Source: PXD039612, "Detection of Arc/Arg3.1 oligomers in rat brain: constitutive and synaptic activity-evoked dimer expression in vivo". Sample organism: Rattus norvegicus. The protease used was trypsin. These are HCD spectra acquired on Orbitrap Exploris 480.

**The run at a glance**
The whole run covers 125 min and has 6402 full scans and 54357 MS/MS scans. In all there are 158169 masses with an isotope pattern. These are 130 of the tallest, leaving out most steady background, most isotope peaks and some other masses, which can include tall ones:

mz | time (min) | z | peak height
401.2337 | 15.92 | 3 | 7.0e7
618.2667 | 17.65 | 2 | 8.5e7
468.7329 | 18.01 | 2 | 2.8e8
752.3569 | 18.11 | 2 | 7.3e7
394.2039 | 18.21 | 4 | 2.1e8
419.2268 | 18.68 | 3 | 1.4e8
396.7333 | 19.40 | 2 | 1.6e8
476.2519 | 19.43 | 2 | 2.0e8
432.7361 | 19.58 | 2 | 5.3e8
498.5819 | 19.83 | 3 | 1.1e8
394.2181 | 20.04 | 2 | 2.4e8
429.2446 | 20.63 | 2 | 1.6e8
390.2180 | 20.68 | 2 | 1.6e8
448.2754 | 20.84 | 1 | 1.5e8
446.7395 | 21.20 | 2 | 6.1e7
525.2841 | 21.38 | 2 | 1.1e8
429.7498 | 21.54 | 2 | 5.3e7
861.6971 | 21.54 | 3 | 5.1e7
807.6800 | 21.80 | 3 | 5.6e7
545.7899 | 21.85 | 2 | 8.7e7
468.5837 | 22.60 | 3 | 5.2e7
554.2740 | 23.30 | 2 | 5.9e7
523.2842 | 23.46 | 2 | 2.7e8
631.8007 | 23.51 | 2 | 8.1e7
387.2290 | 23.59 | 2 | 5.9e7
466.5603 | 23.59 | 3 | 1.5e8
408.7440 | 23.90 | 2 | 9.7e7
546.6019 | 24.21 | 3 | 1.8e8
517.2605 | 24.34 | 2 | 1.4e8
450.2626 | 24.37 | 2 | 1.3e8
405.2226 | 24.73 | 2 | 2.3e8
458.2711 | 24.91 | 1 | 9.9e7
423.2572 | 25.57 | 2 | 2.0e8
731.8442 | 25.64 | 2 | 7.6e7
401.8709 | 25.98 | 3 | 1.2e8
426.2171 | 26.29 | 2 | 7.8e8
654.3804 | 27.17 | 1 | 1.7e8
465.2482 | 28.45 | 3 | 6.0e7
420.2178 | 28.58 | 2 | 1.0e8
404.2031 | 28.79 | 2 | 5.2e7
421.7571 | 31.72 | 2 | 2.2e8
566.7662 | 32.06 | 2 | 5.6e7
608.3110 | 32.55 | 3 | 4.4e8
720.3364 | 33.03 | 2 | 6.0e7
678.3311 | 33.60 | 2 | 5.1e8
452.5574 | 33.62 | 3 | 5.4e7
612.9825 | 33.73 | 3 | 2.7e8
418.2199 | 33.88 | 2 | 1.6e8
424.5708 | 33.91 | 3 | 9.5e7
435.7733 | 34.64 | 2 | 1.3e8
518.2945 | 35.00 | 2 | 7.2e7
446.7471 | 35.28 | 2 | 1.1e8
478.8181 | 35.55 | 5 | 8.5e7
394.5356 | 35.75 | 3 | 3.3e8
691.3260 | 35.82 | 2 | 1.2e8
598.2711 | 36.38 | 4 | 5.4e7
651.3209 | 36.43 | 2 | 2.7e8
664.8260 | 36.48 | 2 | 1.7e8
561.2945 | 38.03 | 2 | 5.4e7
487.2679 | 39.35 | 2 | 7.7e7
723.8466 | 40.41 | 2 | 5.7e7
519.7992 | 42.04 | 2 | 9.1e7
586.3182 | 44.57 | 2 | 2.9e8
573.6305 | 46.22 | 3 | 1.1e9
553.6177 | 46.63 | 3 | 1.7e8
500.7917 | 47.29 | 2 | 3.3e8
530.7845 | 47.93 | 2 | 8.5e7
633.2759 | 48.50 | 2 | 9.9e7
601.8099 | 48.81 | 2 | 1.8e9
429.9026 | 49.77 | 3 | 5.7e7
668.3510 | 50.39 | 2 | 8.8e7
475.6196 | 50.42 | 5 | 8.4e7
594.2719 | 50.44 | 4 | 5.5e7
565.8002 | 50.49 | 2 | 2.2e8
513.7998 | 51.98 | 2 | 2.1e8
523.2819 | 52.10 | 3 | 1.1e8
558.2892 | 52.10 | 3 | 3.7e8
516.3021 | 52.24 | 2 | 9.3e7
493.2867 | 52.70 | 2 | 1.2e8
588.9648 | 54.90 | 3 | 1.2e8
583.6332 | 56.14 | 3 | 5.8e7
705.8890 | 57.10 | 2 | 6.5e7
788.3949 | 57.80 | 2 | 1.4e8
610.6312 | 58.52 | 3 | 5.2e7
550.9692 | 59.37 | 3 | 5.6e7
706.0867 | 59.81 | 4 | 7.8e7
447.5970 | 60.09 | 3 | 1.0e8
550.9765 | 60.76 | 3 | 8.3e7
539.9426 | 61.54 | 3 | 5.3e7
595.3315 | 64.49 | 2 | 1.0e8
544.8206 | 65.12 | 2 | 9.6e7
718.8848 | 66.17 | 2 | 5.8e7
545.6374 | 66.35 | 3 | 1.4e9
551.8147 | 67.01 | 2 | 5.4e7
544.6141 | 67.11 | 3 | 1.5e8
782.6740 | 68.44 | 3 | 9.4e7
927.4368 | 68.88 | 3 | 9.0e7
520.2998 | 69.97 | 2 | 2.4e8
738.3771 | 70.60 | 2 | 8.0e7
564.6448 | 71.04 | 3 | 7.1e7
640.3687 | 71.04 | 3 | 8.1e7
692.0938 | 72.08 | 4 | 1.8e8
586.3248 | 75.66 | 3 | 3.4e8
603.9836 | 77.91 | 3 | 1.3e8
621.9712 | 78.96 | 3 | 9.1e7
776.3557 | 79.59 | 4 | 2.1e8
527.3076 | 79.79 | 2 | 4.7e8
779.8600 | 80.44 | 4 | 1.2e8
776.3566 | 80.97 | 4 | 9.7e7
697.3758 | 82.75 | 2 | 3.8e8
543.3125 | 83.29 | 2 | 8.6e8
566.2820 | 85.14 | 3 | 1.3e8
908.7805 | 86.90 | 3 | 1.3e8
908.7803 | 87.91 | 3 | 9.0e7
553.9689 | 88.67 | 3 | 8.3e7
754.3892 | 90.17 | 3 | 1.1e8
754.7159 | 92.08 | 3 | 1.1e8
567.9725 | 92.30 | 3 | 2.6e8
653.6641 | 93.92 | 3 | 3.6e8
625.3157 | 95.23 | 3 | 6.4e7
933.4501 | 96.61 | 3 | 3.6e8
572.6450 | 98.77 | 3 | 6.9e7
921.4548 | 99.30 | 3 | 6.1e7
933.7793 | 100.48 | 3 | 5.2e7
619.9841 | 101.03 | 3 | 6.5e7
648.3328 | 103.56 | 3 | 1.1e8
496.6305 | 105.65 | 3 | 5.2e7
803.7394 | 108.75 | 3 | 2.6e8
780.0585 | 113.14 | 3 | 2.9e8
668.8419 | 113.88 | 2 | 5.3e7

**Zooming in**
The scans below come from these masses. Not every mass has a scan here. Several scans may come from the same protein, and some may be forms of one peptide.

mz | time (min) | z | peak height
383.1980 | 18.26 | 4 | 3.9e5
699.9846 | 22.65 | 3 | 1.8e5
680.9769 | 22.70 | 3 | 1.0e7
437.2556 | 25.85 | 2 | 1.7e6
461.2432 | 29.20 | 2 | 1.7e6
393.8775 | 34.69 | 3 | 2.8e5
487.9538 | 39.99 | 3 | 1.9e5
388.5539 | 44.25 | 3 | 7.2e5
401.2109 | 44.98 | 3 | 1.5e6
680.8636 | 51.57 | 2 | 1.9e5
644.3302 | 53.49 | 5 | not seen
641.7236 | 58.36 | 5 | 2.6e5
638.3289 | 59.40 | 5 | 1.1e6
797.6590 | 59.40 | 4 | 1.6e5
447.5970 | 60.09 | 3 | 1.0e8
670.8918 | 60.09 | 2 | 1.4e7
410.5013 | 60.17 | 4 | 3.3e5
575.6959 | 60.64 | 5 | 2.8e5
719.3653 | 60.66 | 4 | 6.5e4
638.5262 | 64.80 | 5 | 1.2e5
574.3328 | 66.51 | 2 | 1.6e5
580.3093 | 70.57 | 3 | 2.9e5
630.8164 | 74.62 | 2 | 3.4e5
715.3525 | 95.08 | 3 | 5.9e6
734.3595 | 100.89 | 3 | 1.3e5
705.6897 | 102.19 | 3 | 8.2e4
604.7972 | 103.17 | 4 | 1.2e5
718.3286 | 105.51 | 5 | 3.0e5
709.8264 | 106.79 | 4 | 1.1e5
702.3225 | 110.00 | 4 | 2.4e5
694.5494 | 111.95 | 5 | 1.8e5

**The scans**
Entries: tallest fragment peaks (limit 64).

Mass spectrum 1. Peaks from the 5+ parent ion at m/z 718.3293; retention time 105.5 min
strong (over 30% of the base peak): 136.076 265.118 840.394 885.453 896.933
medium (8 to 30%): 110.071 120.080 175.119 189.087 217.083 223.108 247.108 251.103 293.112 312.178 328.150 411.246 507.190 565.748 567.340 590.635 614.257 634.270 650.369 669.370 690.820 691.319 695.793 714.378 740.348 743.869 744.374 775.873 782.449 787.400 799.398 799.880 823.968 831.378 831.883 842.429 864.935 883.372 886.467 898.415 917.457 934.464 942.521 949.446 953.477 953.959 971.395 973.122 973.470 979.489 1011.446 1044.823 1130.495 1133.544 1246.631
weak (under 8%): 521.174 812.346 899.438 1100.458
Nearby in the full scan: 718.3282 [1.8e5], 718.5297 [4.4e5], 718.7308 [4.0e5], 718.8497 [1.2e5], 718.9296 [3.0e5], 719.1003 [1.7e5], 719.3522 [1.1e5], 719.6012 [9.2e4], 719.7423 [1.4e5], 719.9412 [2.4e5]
Matched peaks:
175.119	y1 +R
312.178	y2 +H
411.246	y3 +V
567.340	y5 +GV
714.378	y6 +M[+15.9949]
842.429	y7 +Q
979.489	y8 +H
1130.495	y9 +C[+47.9847]
565.748	y9++
634.270	y10++ +H
690.820	y11++ +L
740.348	y12++ +V
775.873	y13++ +A
840.394	y14++ +E
896.933	y15++ +L
953.477	y16++ +I
1044.823	y27+++
293.112	b2 +EY
743.869	y13-CH4SO++
831.378	y14-H2O++
831.883	y14-NH3++
864.935	y15-CH4SO++
265.118	a2
189.087	SE-CO internal
217.083	SE internal
223.108	YS-CO internal
251.103	YS internal
110.071	immonium H
136.076	immonium Y
691.319	y11++ isotope
744.374	y13-CH4SO++ isotope
Sequences that fit:
* EYYSEADASHC[+57.0215]IQQILEAVLHC[+47.9847]HQM[+15.9949]GVVHR, 90%
Source protein: Calcium/calmodulin-dependent protein kinase type II subunit alpha (Camk2a, P11275) (or a close relative)

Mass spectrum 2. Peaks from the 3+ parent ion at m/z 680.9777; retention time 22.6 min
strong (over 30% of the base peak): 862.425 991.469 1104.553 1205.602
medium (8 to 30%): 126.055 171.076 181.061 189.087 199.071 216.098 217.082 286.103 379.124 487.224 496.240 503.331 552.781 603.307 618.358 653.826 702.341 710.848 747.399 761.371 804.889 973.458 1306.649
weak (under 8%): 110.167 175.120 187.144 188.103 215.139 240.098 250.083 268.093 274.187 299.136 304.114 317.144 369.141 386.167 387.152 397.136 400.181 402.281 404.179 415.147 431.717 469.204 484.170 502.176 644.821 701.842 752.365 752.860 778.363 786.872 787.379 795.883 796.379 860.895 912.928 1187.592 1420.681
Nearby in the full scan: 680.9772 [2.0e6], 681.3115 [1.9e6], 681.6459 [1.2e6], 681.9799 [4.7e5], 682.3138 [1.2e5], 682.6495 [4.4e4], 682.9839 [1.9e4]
Matched peaks:
175.120	y1 +R
274.187	y2 +V
402.281	y3 +K
503.331	y4 +T
618.358	y5 +D
747.399	y6 +E
862.425	y7 +D
431.717	y7++
991.469	y8 +E
496.240	y8++
1104.553	y9 +I
552.781	y9++
1205.602	y10 +T
603.307	y10++
1306.649	y11 +T
653.826	y11++
1420.681	y12 +N
710.848	y12++
761.371	y13++ +T
804.889	y14++ +S
912.928	y16++ +SE
217.082	b2 +ES
304.114	b3 +S
973.458	y8-H2O
1187.592	y10-H2O
644.821	y11-H2O++
701.842	y12-H2O++
702.341	y12-NH3++
752.365	y13-H2O++
752.860	y13-NH3++
795.883	y14-H2O++
796.379	y14-NH3++
860.895	y15-NH3++
199.071	b2-H2O
286.103	b3-H2O
415.147	b4-H2O
502.176	b5-H2O
189.087	a2
187.144	TI-CO internal
188.103	TN-CO internal
215.139	TI internal
216.098	TN internal
299.136	TNT-H2O internal
317.144	TNT internal
404.179	STNT internal
Sequences that fit:
* ESSESTNTTIEDEDTKVR, 99%
Source protein: Calcium/calmodulin-dependent protein kinase type II subunit alpha (Camk2a, P11275)

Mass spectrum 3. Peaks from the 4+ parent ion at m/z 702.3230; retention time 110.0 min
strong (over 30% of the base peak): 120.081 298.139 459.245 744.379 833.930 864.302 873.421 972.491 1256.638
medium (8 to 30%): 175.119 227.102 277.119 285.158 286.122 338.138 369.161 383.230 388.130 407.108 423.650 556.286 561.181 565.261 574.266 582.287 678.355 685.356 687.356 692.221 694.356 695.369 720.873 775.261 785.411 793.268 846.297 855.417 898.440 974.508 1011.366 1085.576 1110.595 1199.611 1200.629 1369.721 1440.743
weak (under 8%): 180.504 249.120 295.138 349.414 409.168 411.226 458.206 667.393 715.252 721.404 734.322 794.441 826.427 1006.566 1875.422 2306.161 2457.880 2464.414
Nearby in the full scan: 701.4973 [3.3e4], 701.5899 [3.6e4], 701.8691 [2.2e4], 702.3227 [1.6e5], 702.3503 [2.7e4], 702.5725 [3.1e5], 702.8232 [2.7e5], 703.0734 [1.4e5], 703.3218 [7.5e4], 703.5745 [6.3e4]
Matched peaks:
175.119	y1 +R
459.245	y3 +FH
574.266	y4 +D
687.356	y5 +L
744.379	y6 +G
873.421	y7 +E
972.491	y8 +V
1085.576	y9 +L
1199.611	y10 +N
1256.638	y11 +G
1369.721	y12 +L
685.356	y12++
1440.743	y13 +A
720.873	y13++
785.411	y14++ +E
833.930	y15++ +P
556.286	y15+++
898.440	y16++ +E
407.108	b3 +MC[+57.0215]D
561.181	b5 +PG
692.221	b6 +M
793.268	b7 +T
864.302	b8 +A
1011.366	b9 +F
855.417	y7-H2O
775.261	b7-H2O
846.297	b8-H2O
227.102	EP internal
277.119	FE internal
285.158	LGN internal
286.122	PGM internal
298.139	PEA internal
411.226	PEAL internal
458.206	PGMTA internal
582.287	PEALGN internal
120.081	immonium F
Sequences that fit:
* MC[+57.0215]DPGMTAFEPEALGNLVEGLDFHR, 99%
Source protein: Calcium/calmodulin-dependent protein kinase type II subunit alpha (Camk2a, P11275)

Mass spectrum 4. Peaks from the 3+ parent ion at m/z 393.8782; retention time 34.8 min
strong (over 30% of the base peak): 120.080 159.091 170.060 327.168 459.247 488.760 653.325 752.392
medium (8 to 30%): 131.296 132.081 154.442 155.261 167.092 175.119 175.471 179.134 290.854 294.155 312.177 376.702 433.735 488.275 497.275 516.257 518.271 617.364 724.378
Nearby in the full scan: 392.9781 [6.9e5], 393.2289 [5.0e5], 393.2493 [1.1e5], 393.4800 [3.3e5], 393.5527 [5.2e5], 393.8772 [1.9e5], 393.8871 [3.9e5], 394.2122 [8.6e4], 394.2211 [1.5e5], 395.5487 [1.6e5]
Matched peaks:
175.119	y1 +R
312.177	y2 +H
459.247	y3 +F
653.325	y4 +H[+57.0215]
327.168	y4++
752.392	y5 +V
376.702	y5++
497.275	y7++ +QI
488.760	y7-NH3++
294.155	VH[+57.0215] internal
120.080	immonium F
159.091	immonium W
Sequences that fit:
* WQIVH[+57.0215]FHR, 90%
Source protein: Calcium/calmodulin-dependent protein kinase type II subunit alpha (Camk2a, P11275)

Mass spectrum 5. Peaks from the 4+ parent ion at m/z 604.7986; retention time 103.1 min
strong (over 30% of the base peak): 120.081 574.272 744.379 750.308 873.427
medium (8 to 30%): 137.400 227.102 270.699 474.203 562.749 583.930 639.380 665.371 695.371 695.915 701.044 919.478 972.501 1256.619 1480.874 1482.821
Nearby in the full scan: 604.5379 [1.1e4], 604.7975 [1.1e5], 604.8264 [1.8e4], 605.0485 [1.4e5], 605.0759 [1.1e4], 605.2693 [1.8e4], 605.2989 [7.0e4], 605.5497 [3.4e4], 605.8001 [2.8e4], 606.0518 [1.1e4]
Relative to scan 3, this peptide measures about 390.10 Da lighter. The peaks in common include that scan's y4, y6, y7, y8 and y11. Moved by the same mass: that scan's b8 to 474.203 (b5 here).
Matched peaks:
574.272	y4
744.379	y6 +GL
873.427	y7 +E
972.501	y8 +V
1256.619	y11 +GNL
474.203	b5
750.308	b7 +FE
227.102	EP internal
120.081	immonium F
Sequences that fit:
* PGM[+15.9949]TAFEPEALGNLVEGLDFHR, 75%
* P[+15.9949]GMTAFEPEALGNLVEGLDFHR, 15%
The site of the modification is ambiguous.
Source protein: Calcium/calmodulin-dependent protein kinase type II subunit alpha (Camk2a, P11275)

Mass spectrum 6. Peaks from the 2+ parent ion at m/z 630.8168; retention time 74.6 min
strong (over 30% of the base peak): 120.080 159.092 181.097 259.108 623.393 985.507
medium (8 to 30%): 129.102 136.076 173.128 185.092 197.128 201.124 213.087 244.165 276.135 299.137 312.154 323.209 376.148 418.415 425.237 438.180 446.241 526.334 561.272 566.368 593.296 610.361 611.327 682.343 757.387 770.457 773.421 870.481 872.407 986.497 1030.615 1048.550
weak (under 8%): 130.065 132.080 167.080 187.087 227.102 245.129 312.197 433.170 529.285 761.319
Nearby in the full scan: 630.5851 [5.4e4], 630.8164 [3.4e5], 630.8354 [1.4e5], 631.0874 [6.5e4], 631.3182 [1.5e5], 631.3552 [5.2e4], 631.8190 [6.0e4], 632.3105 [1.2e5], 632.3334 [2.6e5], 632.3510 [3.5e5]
Matched peaks:
276.135	y2 +WA
1048.550	y9
213.087	b2 +DP
376.148	b3 +Y
433.170	b4 +G
561.272	b5 +K
757.387	b7 +PV
872.407	b8 +D
985.507	b9 +I
682.343	y6-H2O
185.092	a2
312.154	PVD internal
425.237	PVDI internal
446.241	PYGK internal
136.076	immonium Y
159.092	immonium W
Sequences that fit:
* DPYGKPVDIWA, 50%
* DPYGKPVDLWA, 50%
Mass alone cannot separate the I and L versions.
Source protein: Calcium/calmodulin-dependent protein kinase type II subunit alpha (Camk2a, P11275) (or a close relative)

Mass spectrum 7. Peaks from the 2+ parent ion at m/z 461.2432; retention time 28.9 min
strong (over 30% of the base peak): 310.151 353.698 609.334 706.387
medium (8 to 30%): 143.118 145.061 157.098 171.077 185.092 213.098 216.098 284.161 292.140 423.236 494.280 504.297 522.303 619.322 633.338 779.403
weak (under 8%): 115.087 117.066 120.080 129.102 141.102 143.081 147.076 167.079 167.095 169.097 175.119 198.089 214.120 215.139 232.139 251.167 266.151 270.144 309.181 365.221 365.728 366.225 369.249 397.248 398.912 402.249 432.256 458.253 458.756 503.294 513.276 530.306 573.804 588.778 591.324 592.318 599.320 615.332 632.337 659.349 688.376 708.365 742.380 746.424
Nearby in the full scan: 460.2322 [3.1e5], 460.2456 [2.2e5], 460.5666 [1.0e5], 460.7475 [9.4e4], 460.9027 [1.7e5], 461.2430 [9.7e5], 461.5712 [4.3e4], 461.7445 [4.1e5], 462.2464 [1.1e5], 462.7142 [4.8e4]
Matched peaks:
213.098	y1 +H[+57.0215]
310.151	y2 +P
423.236	y3 +L
522.303	y4 +V
609.334	y5 +S
706.387	y6 +P
353.698	y6++
145.061	b2 +SG
216.098	b3 +A
292.140	y2-H2O
591.324	y5-H2O
688.376	y6-H2O
198.089	b3-H2O
117.066	a2
141.102	AP-CO internal
157.098	PS-CO internal
169.097	AP internal
185.092	PS internal
266.151	PSV-H2O internal
284.161	PSV internal
Sequences that fit:
* SGAPSVLPH[+57.0215], 90%
Source protein: Calcium/calmodulin-dependent protein kinase type II subunit alpha (Camk2a, P11275)

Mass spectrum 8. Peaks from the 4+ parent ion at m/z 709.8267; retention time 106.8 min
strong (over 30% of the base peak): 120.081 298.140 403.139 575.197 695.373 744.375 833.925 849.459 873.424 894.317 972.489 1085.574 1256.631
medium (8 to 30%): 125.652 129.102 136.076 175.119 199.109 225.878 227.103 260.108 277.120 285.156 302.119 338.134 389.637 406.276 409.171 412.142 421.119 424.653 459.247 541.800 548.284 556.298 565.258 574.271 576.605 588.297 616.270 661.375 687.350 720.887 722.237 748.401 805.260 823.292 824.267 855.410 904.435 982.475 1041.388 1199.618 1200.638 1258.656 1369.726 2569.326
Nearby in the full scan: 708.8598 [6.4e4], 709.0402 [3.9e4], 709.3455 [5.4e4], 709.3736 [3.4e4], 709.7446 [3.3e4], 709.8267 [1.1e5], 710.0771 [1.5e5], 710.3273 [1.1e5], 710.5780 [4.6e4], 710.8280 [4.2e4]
Matched peaks: -
Sequences that fit: no confident match

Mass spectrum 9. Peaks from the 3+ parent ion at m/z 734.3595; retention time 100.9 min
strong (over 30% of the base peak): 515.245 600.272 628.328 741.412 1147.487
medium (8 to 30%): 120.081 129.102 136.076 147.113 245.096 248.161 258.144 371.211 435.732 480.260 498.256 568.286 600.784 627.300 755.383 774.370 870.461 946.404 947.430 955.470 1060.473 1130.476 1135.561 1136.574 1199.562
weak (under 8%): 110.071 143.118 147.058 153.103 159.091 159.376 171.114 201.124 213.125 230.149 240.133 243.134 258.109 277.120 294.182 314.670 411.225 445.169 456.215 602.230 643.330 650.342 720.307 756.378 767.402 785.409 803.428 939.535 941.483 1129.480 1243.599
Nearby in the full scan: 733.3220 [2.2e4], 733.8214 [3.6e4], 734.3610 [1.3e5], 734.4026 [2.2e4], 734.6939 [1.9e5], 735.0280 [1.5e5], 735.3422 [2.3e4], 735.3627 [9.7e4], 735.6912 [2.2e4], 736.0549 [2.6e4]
Matched peaks:
147.113	y1 +K
248.161	y2 +T
411.225	y3 +Y
498.256	y4 +S
627.300	y5 +E
774.370	y6 +F
946.404	y8 +GD
1060.473	y9 +N
1147.487	y10 +S
258.144	b2 +[+57.0215]-VT
515.245	b4 +EQ
628.328	b5 +L
741.412	b6 +I
870.461	b7 +E
941.483	b8 +A
1129.480	y10-H2O
1130.476	y10-NH3
240.133	b2-H2O
129.102	a1
230.149	a2
201.124	IS internal
243.134	IE internal
258.109	EQ internal
277.120	FE internal
120.081	immonium F
136.076	immonium Y
Sequences that fit:
* [+57.0215]-VTEQLIEAISNGDFESYTK, 70%
* none of these, 30%
Source protein: Calcium/calmodulin-dependent protein kinase type II subunit alpha (Camk2a, P11275), if the peptide is right

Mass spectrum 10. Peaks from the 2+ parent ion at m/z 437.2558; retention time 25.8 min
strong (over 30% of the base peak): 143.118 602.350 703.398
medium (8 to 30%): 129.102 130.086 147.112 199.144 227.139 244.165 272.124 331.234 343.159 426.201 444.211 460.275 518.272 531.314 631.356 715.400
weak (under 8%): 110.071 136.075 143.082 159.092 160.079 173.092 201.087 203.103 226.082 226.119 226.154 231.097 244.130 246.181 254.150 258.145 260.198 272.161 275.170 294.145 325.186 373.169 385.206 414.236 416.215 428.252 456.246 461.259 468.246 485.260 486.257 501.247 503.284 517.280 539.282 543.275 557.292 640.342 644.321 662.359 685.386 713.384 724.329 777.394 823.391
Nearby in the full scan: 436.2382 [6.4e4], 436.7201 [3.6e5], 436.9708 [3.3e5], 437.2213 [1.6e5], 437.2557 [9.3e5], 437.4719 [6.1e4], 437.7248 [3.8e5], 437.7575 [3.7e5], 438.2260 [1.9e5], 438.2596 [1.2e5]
Matched peaks:
147.112	y1 +K
260.198	y2 +L
331.234	y3 +A
460.275	y4 +E
531.314	y5 +A
602.350	y6 +A
703.398	y7 +T
272.161	b2 +[+57.0215]-IT
414.236	b4 +AA
543.275	b5 +E
129.102	y1-H2O
130.086	y1-NH3
685.386	y7-H2O
254.150	b2-H2O
325.186	b3-H2O
143.118	a1
244.165	a2
428.252	parent-H2O++
143.082	AA internal
173.092	TA internal
201.087	AE internal
226.119	TAA-H2O internal
244.130	TAA internal
272.124	AAE internal
343.159	AAEA internal
373.169	TAAE internal
385.206	AEAL internal
Sequences that fit:
* [+57.0215]-ITAAEALK, 85%
* none of these, 15%
Source protein: Calcium/calmodulin-dependent protein kinase type II subunit alpha (Camk2a, P11275)

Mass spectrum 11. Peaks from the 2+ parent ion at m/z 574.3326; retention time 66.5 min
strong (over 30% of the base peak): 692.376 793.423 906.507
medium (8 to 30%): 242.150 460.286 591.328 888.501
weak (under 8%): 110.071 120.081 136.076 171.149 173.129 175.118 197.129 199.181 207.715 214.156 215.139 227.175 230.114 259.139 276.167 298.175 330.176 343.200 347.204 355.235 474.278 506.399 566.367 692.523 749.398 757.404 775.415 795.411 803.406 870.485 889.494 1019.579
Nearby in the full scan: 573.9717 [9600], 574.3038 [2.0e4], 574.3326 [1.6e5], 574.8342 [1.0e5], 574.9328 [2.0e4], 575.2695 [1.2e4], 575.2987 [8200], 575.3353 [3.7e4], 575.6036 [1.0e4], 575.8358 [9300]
Matched peaks:
175.118	y1 +R
276.167	y2 +T
347.204	y3 +A
460.286	y4 +L
591.328	y5 +M
692.376	y6 +T
793.423	y7 +T
906.507	y8 +L
242.150	b3 +GAI
355.235	b4 +L
259.139	y2-NH3
330.176	y3-NH3
775.415	y7-H2O
888.501	y8-H2O
214.156	a3
197.129	LT-H2O internal
199.181	IL-CO internal
215.139	LT internal
227.175	IL internal
Sequences that fit:
* GAILTTMLATR, 90%
Source protein: Calcium/calmodulin-dependent protein kinase type II subunit alpha (Camk2a, P11275) (or a close relative)

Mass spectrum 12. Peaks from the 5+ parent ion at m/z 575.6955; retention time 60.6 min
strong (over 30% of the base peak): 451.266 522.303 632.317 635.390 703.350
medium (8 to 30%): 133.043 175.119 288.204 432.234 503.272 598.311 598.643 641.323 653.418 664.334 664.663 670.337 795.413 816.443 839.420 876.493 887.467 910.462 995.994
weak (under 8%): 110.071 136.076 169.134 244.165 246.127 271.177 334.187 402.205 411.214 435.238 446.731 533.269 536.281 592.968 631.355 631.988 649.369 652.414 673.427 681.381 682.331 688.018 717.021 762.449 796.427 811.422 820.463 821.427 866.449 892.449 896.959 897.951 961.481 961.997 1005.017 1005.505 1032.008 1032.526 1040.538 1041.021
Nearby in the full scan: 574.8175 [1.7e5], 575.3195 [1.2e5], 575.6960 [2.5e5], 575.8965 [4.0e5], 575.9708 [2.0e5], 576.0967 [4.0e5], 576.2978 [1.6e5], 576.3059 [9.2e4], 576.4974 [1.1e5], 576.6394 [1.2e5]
Matched peaks:
175.119	y1 +R
288.204	y2 +I
451.266	y3 +Y
522.303	y4 +A
635.390	y5 +I
795.413	y6 +C[+57.0215]
866.449	y7 +A
334.187	b3 +PVH
435.238	b4 +T
536.281	b5 +T
649.369	b6 +I
762.449	b7 +L
876.493	b8 +N
896.959	b16++
598.311	b16+++
961.481	b17++ +E
641.323	b17+++
1005.017	b18++ +S
670.337	b18+++
271.177	y2-NH3
631.355	b6-H2O
995.994	b18-H2O++
1032.008	b19-NH3++
169.134	a2
110.071	immonium H
133.043	immonium C(cam)
136.076	immonium Y
598.643	b16+++ isotope
Sequences that fit:
* PVHTTILNPHIHLM[+15.9949]GDESAC[+57.0215]IAYIR, 95%
Source protein: Calcium/calmodulin-dependent protein kinase type II subunit alpha (Camk2a, P11275)

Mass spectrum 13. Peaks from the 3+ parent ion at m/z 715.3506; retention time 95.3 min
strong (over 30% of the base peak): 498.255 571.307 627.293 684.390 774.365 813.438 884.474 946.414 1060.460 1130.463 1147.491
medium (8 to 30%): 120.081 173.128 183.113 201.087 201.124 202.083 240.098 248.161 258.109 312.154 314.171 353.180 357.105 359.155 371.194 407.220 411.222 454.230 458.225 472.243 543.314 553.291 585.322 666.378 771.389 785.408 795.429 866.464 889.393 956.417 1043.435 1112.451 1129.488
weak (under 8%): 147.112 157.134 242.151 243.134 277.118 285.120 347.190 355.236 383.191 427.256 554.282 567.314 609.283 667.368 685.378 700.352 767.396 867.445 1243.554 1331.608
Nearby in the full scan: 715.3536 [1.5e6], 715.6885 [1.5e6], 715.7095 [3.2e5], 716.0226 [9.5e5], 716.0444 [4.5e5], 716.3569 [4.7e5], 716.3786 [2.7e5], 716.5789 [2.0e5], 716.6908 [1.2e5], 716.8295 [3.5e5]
Matched peaks:
147.112	y1 +K
248.161	y2 +T
411.222	y3 +Y
498.255	y4 +S
627.293	y5 +E
774.365	y6 +F
889.393	y7 +D
946.414	y8 +G
1060.460	y9 +N
1147.491	y10 +S
1331.608	y12 +AI
201.124	b2 +VT
458.225	b4 +EQ
571.307	b5 +L
684.390	b6 +I
813.438	b7 +E
884.474	b8 +A
609.283	y5-H2O
1043.435	y9-NH3
1129.488	y10-H2O
1130.463	y10-NH3
1243.554	y11-NH3
183.113	b2-H2O
312.154	b3-H2O
553.291	b5-H2O
554.282	b5-NH3
666.378	b6-H2O
667.368	b6-NH3
795.429	b7-H2O
866.464	b8-H2O
867.445	b8-NH3
173.128	a2
543.314	a5
201.087	EA internal
202.083	SN internal
240.098	EQ-H2O internal
242.151	QL internal
243.134	IE internal
258.109	EQ internal
277.118	FE internal
314.171	IEA internal
353.180	EQL-H2O internal
355.236	QLI internal
359.155	TEQ internal
371.194	EQL internal
427.256	LIEA internal
472.243	TEQL internal
120.081	immonium F
Sequences that fit:
* VTEQLIEAISNGDFESYTK, 99%
Source protein: Calcium/calmodulin-dependent protein kinase type II subunit alpha (Camk2a, P11275)

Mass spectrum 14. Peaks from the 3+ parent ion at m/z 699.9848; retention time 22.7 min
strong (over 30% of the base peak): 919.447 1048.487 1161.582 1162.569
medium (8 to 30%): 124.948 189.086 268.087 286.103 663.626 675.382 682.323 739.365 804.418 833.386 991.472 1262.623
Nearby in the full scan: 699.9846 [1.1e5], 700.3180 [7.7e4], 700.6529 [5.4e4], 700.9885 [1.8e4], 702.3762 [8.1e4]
Matched peaks:
675.382	y5
804.418	y6 +E
919.447	y7 +D
1048.487	y8 +E
1161.582	y9 +I
1262.623	y10 +T
739.365	y12++ +NT
833.386	y14++ +ST
286.103	b3-H2O
189.086	a2
Sequences that fit:
* ESSESTNTTIEDEDTK[+57.0215]VR, 25%
* ESSESTNTTIEDED[+57.0215]TKVR, 15%
* none of these, 60%
The site of the modification is ambiguous.
Source protein: Calcium/calmodulin-dependent protein kinase type II subunit alpha (Camk2a, P11275), if the peptide is right

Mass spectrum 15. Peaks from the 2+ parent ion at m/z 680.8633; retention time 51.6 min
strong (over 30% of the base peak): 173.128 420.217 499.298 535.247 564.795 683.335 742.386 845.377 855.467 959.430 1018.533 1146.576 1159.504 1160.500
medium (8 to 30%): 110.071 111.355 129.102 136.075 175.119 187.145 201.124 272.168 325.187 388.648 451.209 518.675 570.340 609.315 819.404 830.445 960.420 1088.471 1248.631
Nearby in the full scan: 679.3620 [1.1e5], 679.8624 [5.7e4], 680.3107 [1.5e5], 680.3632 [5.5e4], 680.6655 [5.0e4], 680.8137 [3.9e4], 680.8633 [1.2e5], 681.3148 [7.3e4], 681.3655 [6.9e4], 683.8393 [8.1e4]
Matched peaks:
175.119	y1 +R
272.168	y2 +P
499.298	y5 +GGI
570.340	y6 +A
742.386	y7 +D[+57.0215]
855.467	y8 +L
1018.533	y9 +Y
1146.576	y10 +Q
564.795	y10-H2O++
325.187	b3-H2O
959.430	b9-NH3
187.145	a2
136.075	immonium Y
Sequences that fit:
* ITQYLD[+57.0215]AGGIPR, 90%
Source protein: Calcium/calmodulin-dependent protein kinase type II subunit alpha (Camk2a, P11275)

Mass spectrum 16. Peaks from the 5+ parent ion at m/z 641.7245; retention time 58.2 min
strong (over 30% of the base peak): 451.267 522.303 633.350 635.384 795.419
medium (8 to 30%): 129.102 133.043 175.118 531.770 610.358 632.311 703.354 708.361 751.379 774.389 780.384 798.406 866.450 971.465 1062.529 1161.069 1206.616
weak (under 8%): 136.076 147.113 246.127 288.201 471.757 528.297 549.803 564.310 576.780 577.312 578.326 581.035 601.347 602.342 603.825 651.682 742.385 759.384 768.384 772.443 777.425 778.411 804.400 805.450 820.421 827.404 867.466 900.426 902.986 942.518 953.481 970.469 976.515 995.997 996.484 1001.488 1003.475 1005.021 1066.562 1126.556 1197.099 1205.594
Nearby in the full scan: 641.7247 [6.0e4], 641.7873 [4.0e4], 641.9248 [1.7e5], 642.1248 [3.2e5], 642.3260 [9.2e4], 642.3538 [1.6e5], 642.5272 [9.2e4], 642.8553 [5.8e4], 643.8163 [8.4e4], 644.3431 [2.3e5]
Relative to scan 12, the neutral mass is about 330.14 Da heavier. Recurring here: scan 12's y1, y2, y3, y4, y5 and y6. Shifted by that mass, divided by the ion's charge: that scan's b16+++ to 708.361 (b19+++ here), b17++ to 1126.556 (b20++ here), b17+++ to 751.379 (b20+++ here), b18+++ to 780.384 (b21+++ here).
Matched peaks:
175.118	y1 +R
288.201	y2 +I
451.267	y3 +Y
522.303	y4 +A
635.384	y5 +I
795.419	y6 +C[+57.0215]
953.481	y8 +SA
866.450	b8
603.825	b11++ +ILN
777.425	b14++ +PHI
564.310	b15+++ +H
708.361	b19+++
1126.556	b20++ +E
751.379	b20+++
780.384	b21+++ +S
1205.594	b22++ +A
995.997	b18-NH3++
1161.069	b21-H2O++
1197.099	b22-NH3++
133.043	immonium C(cam)
136.076	immonium Y
Sequences that fit:
* N[+0.9840]SKPVHTTILNPHIHLM[+15.9949]GDESAC[+57.0215]IAYIR, 50%
* NSKPVHTTILN[+0.9840]PHIHLM[+15.9949]GDESAC[+57.0215]IAYIR, 30%
* none of these, 20%
The site of the modification is ambiguous.
Source protein: Calcium/calmodulin-dependent protein kinase type II subunit alpha (Camk2a, P11275)

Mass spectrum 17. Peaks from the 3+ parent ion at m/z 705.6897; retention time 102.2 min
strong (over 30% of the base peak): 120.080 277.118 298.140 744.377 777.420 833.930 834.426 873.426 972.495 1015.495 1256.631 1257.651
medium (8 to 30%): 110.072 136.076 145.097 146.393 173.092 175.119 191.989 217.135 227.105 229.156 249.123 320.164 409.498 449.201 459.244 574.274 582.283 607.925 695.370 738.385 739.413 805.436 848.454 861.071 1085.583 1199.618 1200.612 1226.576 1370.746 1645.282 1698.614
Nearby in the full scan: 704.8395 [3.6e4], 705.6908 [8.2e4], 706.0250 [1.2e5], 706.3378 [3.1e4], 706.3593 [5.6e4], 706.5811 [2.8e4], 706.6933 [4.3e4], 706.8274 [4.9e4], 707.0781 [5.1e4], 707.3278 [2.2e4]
Against scan 3, the neutral mass is about 691.22 Da lighter. Shared peaks include that scan's y4, y6, y7, y8, y9, y10, y11 and y15++. Shifted by that mass: scan 3's b8 to 173.092 (b2 here).
Matched peaks:
175.119	y1 +R
459.244	y3 +FH
574.274	y4 +D
744.377	y6 +GL
873.426	y7 +E
972.495	y8 +V
1085.583	y9 +L
1199.618	y10 +N
1256.631	y11 +G
833.930	y15++
173.092	b2 +TA
320.164	b3 +F
449.201	b4 +E
145.097	a2
227.105	EP internal
249.123	FE-CO internal
277.118	FE internal
298.140	PEA internal
110.072	immonium H
120.080	immonium F
834.426	y15++ isotope
1200.612	y10 isotope
Sequences that fit:
* TAFEPEALGNLVEGLDFHR, 99%
Source protein: Calcium/calmodulin-dependent protein kinase type II subunit alpha (Camk2a, P11275)

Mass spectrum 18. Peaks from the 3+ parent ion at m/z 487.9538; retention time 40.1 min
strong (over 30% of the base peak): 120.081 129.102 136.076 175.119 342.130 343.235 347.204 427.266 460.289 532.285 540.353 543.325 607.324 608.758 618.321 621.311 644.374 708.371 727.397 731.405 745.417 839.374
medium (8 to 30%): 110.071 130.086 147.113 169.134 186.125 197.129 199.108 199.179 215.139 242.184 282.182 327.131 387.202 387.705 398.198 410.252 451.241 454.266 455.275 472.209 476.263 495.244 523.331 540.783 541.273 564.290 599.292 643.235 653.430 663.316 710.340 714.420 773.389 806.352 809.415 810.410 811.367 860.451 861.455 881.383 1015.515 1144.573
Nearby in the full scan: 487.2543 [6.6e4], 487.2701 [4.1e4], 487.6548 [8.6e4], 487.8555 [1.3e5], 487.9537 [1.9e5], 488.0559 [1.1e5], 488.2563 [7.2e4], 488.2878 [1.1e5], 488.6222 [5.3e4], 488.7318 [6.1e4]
Matched peaks:
175.119	y1 +R
347.204	y3 +AT
460.289	y4 +L
607.324	y5 +M[+15.9949]
708.371	y6 +T
809.415	y7 +T
427.266	b4
540.353	b5 +I
653.430	b6 +L
644.374	b12++
543.325	y5-CH4SO
745.417	y7-CH4SO
282.182	b2-NH3
523.331	b5-NH3
Sequences that fit:
* LK[+57.0215]GAILTTM[+15.9949]LATR, 40%
* [+57.0215]-LKGAILTTM[+15.9949]LATR, 20%
* none of these, 40%
The site of the modification is ambiguous.
Source protein: Calcium/calmodulin-dependent protein kinase type II subunit alpha (Camk2a, P11275) (or a close relative), if the peptide is right

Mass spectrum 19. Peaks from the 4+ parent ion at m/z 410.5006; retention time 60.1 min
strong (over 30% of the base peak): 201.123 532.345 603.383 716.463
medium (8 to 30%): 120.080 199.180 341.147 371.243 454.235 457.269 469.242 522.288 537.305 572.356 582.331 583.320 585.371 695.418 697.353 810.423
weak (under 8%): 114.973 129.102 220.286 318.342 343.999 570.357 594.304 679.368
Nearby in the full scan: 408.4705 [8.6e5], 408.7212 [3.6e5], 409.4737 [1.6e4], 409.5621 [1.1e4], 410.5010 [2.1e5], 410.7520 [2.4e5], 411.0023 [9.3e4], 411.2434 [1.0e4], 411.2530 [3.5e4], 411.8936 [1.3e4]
Matched peaks:
532.345	y4
603.383	y5 +A
716.463	y6 +L
583.320	b5
697.353	b6 +N
810.423	b7 +L
129.102	y1-H2O
585.371	y5-H2O
201.123	a2
341.147	PEN internal
469.242	KPEN internal
Sequences that fit:
* DLKPENLLLASK[+57.0215]LK, 35%
* none of these, 65%
Source protein: Calcium/calmodulin-dependent protein kinase type II subunit alpha (Camk2a, P11275), if the peptide is right

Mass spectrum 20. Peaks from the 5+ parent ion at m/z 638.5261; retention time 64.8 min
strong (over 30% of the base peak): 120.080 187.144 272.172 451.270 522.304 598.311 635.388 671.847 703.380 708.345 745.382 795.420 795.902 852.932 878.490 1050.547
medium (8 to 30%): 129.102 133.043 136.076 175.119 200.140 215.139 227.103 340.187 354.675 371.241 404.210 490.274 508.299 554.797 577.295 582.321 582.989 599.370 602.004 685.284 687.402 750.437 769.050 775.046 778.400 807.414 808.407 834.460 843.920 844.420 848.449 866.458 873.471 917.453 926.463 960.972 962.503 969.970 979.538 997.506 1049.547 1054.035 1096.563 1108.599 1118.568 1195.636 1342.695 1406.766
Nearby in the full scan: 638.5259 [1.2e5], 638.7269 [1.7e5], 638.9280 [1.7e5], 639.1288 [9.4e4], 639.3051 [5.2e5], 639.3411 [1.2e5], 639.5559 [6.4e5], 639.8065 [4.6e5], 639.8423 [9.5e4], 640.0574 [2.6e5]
Against scan 12, the neutral mass is about 314.15 Da heavier. Shared peaks include that scan's y1, y3, y4, y5, y6 and y7. Shifted by that mass, divided by the ion's charge: scan 12's b16++ to 1054.035 (b19++ here), b17++ to 1118.568 (b20++ here), b18+++ to 775.046 (b21+++ here).
Matched peaks:
175.119	y1 +R
451.270	y3 +YI
522.304	y4 +A
635.388	y5 +I
795.420	y6 +C[+57.0215]
866.458	y7 +A
979.538	b9
602.004	b16+++
1054.035	b19++ +MGD
1118.568	b20++ +E
775.046	b21+++ +S
778.400	y6-NH3
962.503	b9-NH3
133.043	immonium C(cam)
136.076	immonium Y
Sequences that fit:
* N[+0.9840]SKPVHTTILNPHIHLMGDESAC[+57.0215]IAYIR, 80%
* none of these, 20%
Source protein: Calcium/calmodulin-dependent protein kinase type II subunit alpha (Camk2a, P11275), if the peptide is right

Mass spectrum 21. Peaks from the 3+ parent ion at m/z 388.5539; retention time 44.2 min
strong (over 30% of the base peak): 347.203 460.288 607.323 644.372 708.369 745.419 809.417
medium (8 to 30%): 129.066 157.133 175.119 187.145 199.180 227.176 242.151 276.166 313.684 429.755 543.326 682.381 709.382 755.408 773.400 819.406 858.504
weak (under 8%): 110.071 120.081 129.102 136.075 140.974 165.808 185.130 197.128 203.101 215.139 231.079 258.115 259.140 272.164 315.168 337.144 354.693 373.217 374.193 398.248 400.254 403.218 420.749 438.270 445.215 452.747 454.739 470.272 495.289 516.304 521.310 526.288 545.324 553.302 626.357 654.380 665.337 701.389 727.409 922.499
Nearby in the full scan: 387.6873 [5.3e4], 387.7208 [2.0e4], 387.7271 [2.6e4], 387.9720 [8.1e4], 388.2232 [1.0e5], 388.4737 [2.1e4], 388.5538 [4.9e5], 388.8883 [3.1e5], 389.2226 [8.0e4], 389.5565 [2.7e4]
Compared with scan 11, the neutral mass is about 15.99 Da heavier. Shared peaks include scan 11's b3, y1, y2, y3 and y4. Shifted by that mass: that scan's y5 to 607.323, y6 to 708.369, y7 to 809.417, y8 to 922.499.
Matched peaks:
175.119	y1 +R
276.166	y2 +T
347.203	y3 +A
460.288	y4 +L
607.323	y5 +M[+15.9949]
708.369	y6 +T
354.693	y6++
809.417	y7 +T
922.499	y8 +L
129.066	b2 +GA
242.151	b3 +I
259.140	y2-NH3
543.326	y5-CH4SO
644.372	y6-CH4SO
745.419	y7-CH4SO
858.504	y8-CH4SO
452.747	y8-H2O++
438.270	b5-H2O
157.133	AI-CO internal
185.130	AI internal
187.145	LT-CO internal
197.128	LT-H2O internal
199.180	IL-CO internal
203.101	TT internal
215.139	LT internal
227.176	IL internal
Sequences that fit:
* GAILTTM[+15.9949]LATR, 99%
Source protein: Calcium/calmodulin-dependent protein kinase type II subunit alpha (Camk2a, P11275) (or a close relative)

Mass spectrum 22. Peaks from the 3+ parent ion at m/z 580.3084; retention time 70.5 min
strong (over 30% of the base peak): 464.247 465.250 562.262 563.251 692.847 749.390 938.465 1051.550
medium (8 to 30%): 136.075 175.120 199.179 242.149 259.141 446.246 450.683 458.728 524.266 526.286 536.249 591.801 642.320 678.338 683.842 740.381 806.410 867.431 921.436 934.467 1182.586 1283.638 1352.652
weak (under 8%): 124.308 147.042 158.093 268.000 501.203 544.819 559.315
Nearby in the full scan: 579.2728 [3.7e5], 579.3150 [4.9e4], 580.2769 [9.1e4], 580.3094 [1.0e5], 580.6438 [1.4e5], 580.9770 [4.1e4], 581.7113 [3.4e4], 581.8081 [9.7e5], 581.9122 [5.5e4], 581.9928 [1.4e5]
Compared with scan 11, the neutral mass is about 591.25 Da heavier. Recurring here: scan 11's b3. Moved by the same mass: scan 11's y2 to 867.431 (y8 here), y3 to 938.465 (y9 here), y4 to 1051.550 (y10 here), y5 to 1182.586 (y11 here), y6 to 1283.638 (y12 here).
Matched peaks:
867.431	y8
938.465	y9 +A
1051.550	y10 +L
526.286	y10++
1182.586	y11 +M
591.801	y11++
1283.638	y12 +T
642.320	y12++
692.847	y13++ +T
749.390	y14++ +L
242.149	b3 +GAI
921.436	y9-NH3
683.842	y13-H2O++
740.381	y14-H2O++
Sequences that fit:
* GAILTTMLATRN[+0.9840]FSGGK, 80%
* none of these, 20%
Source protein: Calcium/calmodulin-dependent protein kinase type II subunit alpha (Camk2a, P11275), if the peptide is right

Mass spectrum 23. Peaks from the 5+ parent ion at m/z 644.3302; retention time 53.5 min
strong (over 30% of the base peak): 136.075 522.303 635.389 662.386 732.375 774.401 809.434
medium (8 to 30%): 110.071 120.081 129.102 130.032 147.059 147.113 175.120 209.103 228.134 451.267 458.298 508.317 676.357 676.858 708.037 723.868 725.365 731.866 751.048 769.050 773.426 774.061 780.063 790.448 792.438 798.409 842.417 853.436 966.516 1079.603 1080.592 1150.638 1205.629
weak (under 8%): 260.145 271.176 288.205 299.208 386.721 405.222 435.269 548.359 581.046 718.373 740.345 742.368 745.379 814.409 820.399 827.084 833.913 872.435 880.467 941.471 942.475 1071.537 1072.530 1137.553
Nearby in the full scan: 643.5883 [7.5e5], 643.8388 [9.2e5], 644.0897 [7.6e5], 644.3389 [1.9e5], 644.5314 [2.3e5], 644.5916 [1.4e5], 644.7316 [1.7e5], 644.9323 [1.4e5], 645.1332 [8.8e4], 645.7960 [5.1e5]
Matched peaks:
175.120	y1 +R
288.205	y2 +I
451.267	y3 +Y
522.303	y4 +A
635.389	y5 +I
809.434	y6 +C[+71.0371]
405.222	y6++
880.467	y7 +A
708.037	b19+++
751.048	b20+++ +E
780.063	b21+++ +S
271.176	y2-NH3
966.516	b17-H2O++
745.379	PHIHLM[+15.9949] internal
110.071	immonium H
136.075	immonium Y
Sequences that fit:
* NSKPVHTTILNPHIHLM[+15.9949]GDESAC[+71.0371]IAYIR, 35%
* none of these, 65%
Source protein: Calcium/calmodulin-dependent protein kinase type II subunit alpha (Camk2a, P11275), if the peptide is right

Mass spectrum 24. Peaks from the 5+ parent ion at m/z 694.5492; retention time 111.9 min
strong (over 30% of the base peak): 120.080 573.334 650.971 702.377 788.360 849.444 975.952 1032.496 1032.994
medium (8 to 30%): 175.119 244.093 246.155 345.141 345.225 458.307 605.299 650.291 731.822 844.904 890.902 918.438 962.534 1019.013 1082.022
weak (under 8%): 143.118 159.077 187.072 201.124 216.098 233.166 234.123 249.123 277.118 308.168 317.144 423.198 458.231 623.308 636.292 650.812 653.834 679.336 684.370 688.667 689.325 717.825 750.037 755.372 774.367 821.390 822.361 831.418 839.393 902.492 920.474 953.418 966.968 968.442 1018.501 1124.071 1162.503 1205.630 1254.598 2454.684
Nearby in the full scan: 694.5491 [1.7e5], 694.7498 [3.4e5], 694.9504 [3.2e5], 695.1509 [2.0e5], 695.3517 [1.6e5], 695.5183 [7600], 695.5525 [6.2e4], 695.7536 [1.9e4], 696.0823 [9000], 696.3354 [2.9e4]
Matched peaks:
175.119	y1 +R
246.155	y2 +A
345.225	y3 +V
458.307	y4 +I
573.334	y5 +D
702.377	y6 +E
849.444	y7 +F
962.534	y8 +L
1205.630	y11 +GGE
653.834	y12++ +T
920.474	y24+++
308.168	b2 +LH[+57.0215]
423.198	b3 +D
623.308	b5 +SI
839.393	b7 +SE
968.442	b8 +E
1162.503	b10 +GH
650.291	b11++ +H
731.822	b12++ +Y
788.360	b13++ +L
844.904	b14++ +I
918.438	b15++ +F
975.952	b16++ +D
650.971	b16+++
1032.496	b17++ +L
688.667	b17+++
1082.022	b18++ +V
755.372	b19+++ +T
774.367	b20+++ +G
684.370	y6-H2O
605.299	b5-H2O
821.390	b7-H2O
159.077	TG internal
187.072	EG internal
201.124	SI internal
216.098	TGG internal
244.093	GGE internal
249.123	FE-CO internal
277.118	FE internal
345.141	TGGE internal
120.080	immonium F
1032.994	b17++ isotope
Sequences that fit:
* LH[+57.0215]DSISEEGHHYLIFDLVTGGELFEDIVAR, 40%
* [+57.0215]-LHDSISEEGHHYLIFDLVTGGELFEDIVAR, 25%
* LHD[+57.0215]SISEEGHHYLIFDLVTGGELFEDIVAR, 5%
* none of these, 30%
The site of the modification is ambiguous.
Source protein: Calcium/calmodulin-dependent protein kinase type II subunit alpha (Camk2a, P11275), if the peptide is right

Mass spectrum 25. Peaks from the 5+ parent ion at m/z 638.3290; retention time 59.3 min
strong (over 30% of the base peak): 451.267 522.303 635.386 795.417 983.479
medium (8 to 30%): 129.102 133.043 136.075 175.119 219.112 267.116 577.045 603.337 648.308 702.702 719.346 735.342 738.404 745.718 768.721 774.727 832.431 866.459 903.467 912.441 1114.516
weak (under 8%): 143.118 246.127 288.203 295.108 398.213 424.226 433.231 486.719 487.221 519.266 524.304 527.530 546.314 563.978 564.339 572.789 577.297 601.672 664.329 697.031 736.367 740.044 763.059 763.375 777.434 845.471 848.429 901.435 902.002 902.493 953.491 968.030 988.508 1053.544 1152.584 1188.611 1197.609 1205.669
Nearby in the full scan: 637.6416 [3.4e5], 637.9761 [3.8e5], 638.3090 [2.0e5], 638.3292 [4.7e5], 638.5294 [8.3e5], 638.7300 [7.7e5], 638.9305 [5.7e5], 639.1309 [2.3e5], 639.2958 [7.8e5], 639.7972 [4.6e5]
Compared with scan 12, the neutral mass is about 313.17 Da heavier. Shared peaks include that scan's y1, y2, y3, y4, y5, y6 and y7. Shifted by that mass, divided by the ion's charge: that scan's b16++ to 1053.544 (b19++ here), b16+++ to 702.702 (b19+++ here), b17+++ to 745.718 (b20+++ here), b18+++ to 774.727 (b21+++ here).
Matched peaks:
175.119	y1 +R
288.203	y2 +I
451.267	y3 +Y
522.303	y4 +A
635.386	y5 +I
795.417	y6 +C[+57.0215]
398.213	y6++
866.459	y7 +A
953.491	y8 +S
433.231	b8++
546.314	b10++ +IL
1205.669	b11 +N
603.337	b11++
845.471	b15++
563.978	b15+++
902.002	b16++ +L
601.672	b16+++
1053.544	b19++ +MGD
702.702	b19+++
745.718	b20+++ +E
774.727	b21+++ +S
983.479	y17-NH3++
848.429	b8-NH3
424.226	b8-H2O++
1152.584	b21-H2O++
133.043	immonium C(cam)
136.075	immonium Y
Sequences that fit:
* NSKPVHTTILNPHIHLMGDESAC[+57.0215]IAYIR, 99%
Source protein: Calcium/calmodulin-dependent protein kinase type II subunit alpha (Camk2a, P11275)

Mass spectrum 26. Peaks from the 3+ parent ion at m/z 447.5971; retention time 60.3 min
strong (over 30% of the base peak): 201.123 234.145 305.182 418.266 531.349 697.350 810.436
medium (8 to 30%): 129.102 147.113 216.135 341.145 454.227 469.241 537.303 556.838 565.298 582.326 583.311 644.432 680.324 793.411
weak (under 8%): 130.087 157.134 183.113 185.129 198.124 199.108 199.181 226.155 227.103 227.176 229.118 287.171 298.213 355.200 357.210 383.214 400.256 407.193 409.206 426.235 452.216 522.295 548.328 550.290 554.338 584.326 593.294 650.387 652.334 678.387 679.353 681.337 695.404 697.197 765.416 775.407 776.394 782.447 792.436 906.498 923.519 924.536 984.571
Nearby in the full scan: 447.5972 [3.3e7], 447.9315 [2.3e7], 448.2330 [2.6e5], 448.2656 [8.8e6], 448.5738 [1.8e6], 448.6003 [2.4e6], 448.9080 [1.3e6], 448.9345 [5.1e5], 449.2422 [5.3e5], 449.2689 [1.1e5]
Matched peaks:
147.113	y1 +K
234.145	y2 +S
305.182	y3 +A
418.266	y4 +L
531.349	y5 +L
644.432	y6 +L
984.571	y9 +PEN
556.838	y10++ +K
229.118	b2 +DL
357.210	b3 +K
583.311	b5 +PE
697.350	b6 +N
810.436	b7 +L
923.519	b8 +L
129.102	y1-H2O
130.087	y1-NH3
216.135	y2-H2O
287.171	y3-H2O
400.256	y4-H2O
548.328	y10-NH3++
565.298	b5-H2O
680.324	b6-NH3
793.411	b7-NH3
906.498	b8-NH3
201.123	a2
157.134	LA-CO internal
185.129	LA internal
199.108	PE-CO internal
199.181	LL-CO internal
226.155	KP internal
227.103	PE internal
227.176	LL internal
298.213	LLA internal
341.145	PEN internal
355.200	KPE internal
454.227	PENL internal
469.241	KPEN internal
Sequences that fit:
* DLKPENLLLASK, 99%
Source protein: Calcium/calmodulin-dependent protein kinase type II subunit alpha (Camk2a, P11275) (or a close relative)

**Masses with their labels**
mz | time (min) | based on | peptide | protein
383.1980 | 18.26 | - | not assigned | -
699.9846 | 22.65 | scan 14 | ESSESTNTTIEDEDTK[+57.0215]VR (only a guess) | Camk2a, if the peptide is right
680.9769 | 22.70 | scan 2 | ESSESTNTTIEDEDTKVR | Camk2a
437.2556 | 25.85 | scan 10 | [+57.0215]-ITAAEALK | Camk2a
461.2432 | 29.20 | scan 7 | SGAPSVLPH[+57.0215] | Camk2a
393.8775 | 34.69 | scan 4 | WQIVH[+57.0215]FHR | Camk2a
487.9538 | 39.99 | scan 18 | LK[+57.0215]GAILTTM[+15.9949]LATR (only a guess) | Camk2a (or a close relative), if the peptide is right
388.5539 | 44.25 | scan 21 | GAILTTM[+15.9949]LATR | Camk2a (or a close relative)
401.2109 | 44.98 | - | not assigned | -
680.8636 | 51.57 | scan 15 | ITQYLD[+57.0215]AGGIPR | Camk2a
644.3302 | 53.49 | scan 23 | NSKPVHTTILNPHIHLM[+15.9949]GDESAC[+71.0371]IAYIR (only a guess) | Camk2a, if the peptide is right
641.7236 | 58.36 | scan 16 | N[+0.9840]SKPVHTTILNPHIHLM[+15.9949]GDESAC[+57.0215]IAYIR (site uncertain) | Camk2a
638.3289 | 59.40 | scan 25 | NSKPVHTTILNPHIHLMGDESAC[+57.0215]IAYIR | Camk2a
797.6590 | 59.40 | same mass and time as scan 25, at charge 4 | NSKPVHTTILNPHIHLMGDESAC[+57.0215]IAYIR | Camk2a
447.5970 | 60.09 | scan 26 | DLKPENLLLASK | Camk2a (or a close relative)
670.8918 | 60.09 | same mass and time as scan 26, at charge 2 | DLKPENLLLASK | Camk2a (or a close relative)
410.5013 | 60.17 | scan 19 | DLKPENLLLASK[+57.0215]LK (only a guess) | Camk2a, if the peptide is right
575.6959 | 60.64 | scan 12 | PVHTTILNPHIHLM[+15.9949]GDESAC[+57.0215]IAYIR | Camk2a
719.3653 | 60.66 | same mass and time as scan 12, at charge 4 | PVHTTILNPHIHLM[+15.9949]GDESAC[+57.0215]IAYIR | Camk2a
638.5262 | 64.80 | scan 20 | N[+0.9840]SKPVHTTILNPHIHLMGDESAC[+57.0215]IAYIR (uncertain) | Camk2a, if the peptide is right
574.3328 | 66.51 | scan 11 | GAILTTMLATR | Camk2a (or a close relative)
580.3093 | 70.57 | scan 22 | GAILTTMLATRN[+0.9840]FSGGK (uncertain) | Camk2a, if the peptide is right
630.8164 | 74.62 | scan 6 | DPYGKPVDIWA (I or L uncertain) | Camk2a (or a close relative)
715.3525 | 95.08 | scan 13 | VTEQLIEAISNGDFESYTK | Camk2a
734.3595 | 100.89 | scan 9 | [+57.0215]-VTEQLIEAISNGDFESYTK (uncertain) | Camk2a, if the peptide is right
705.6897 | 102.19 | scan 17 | TAFEPEALGNLVEGLDFHR | Camk2a
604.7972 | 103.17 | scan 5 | PGM[+15.9949]TAFEPEALGNLVEGLDFHR (site uncertain) | Camk2a
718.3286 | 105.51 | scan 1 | EYYSEADASHC[+57.0215]IQQILEAVLHC[+47.9847]HQM[+15.9949]GVVHR | Camk2a (or a close relative)
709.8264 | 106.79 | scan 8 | not assigned | -
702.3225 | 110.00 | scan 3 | MC[+57.0215]DPGMTAFEPEALGNLVEGLDFHR | Camk2a
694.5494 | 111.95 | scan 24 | LH[+57.0215]DSISEEGHHYLIFDLVTGGELFEDIVAR (only a guess) | Camk2a, if the peptide is right

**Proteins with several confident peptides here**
- Scans 1, 2, 3, 4, 5, 6, 7, 10, 11, 12, 13, 15, 16, 17, 21, 25 and 26: 15 peptides of Calcium/calmodulin-dependent protein kinase type II subunit alpha (Camk2a, P11275). These scans cover residues 105-146, 188-198, 260-267, 301-311, 329-346, 353-396, 406-445 and 462-478 of its 478 residues. 4 of the peptides could also come from a close relative. Scans 9, 14, 18, 19, 20, 22, 23 and 24 may belong here too.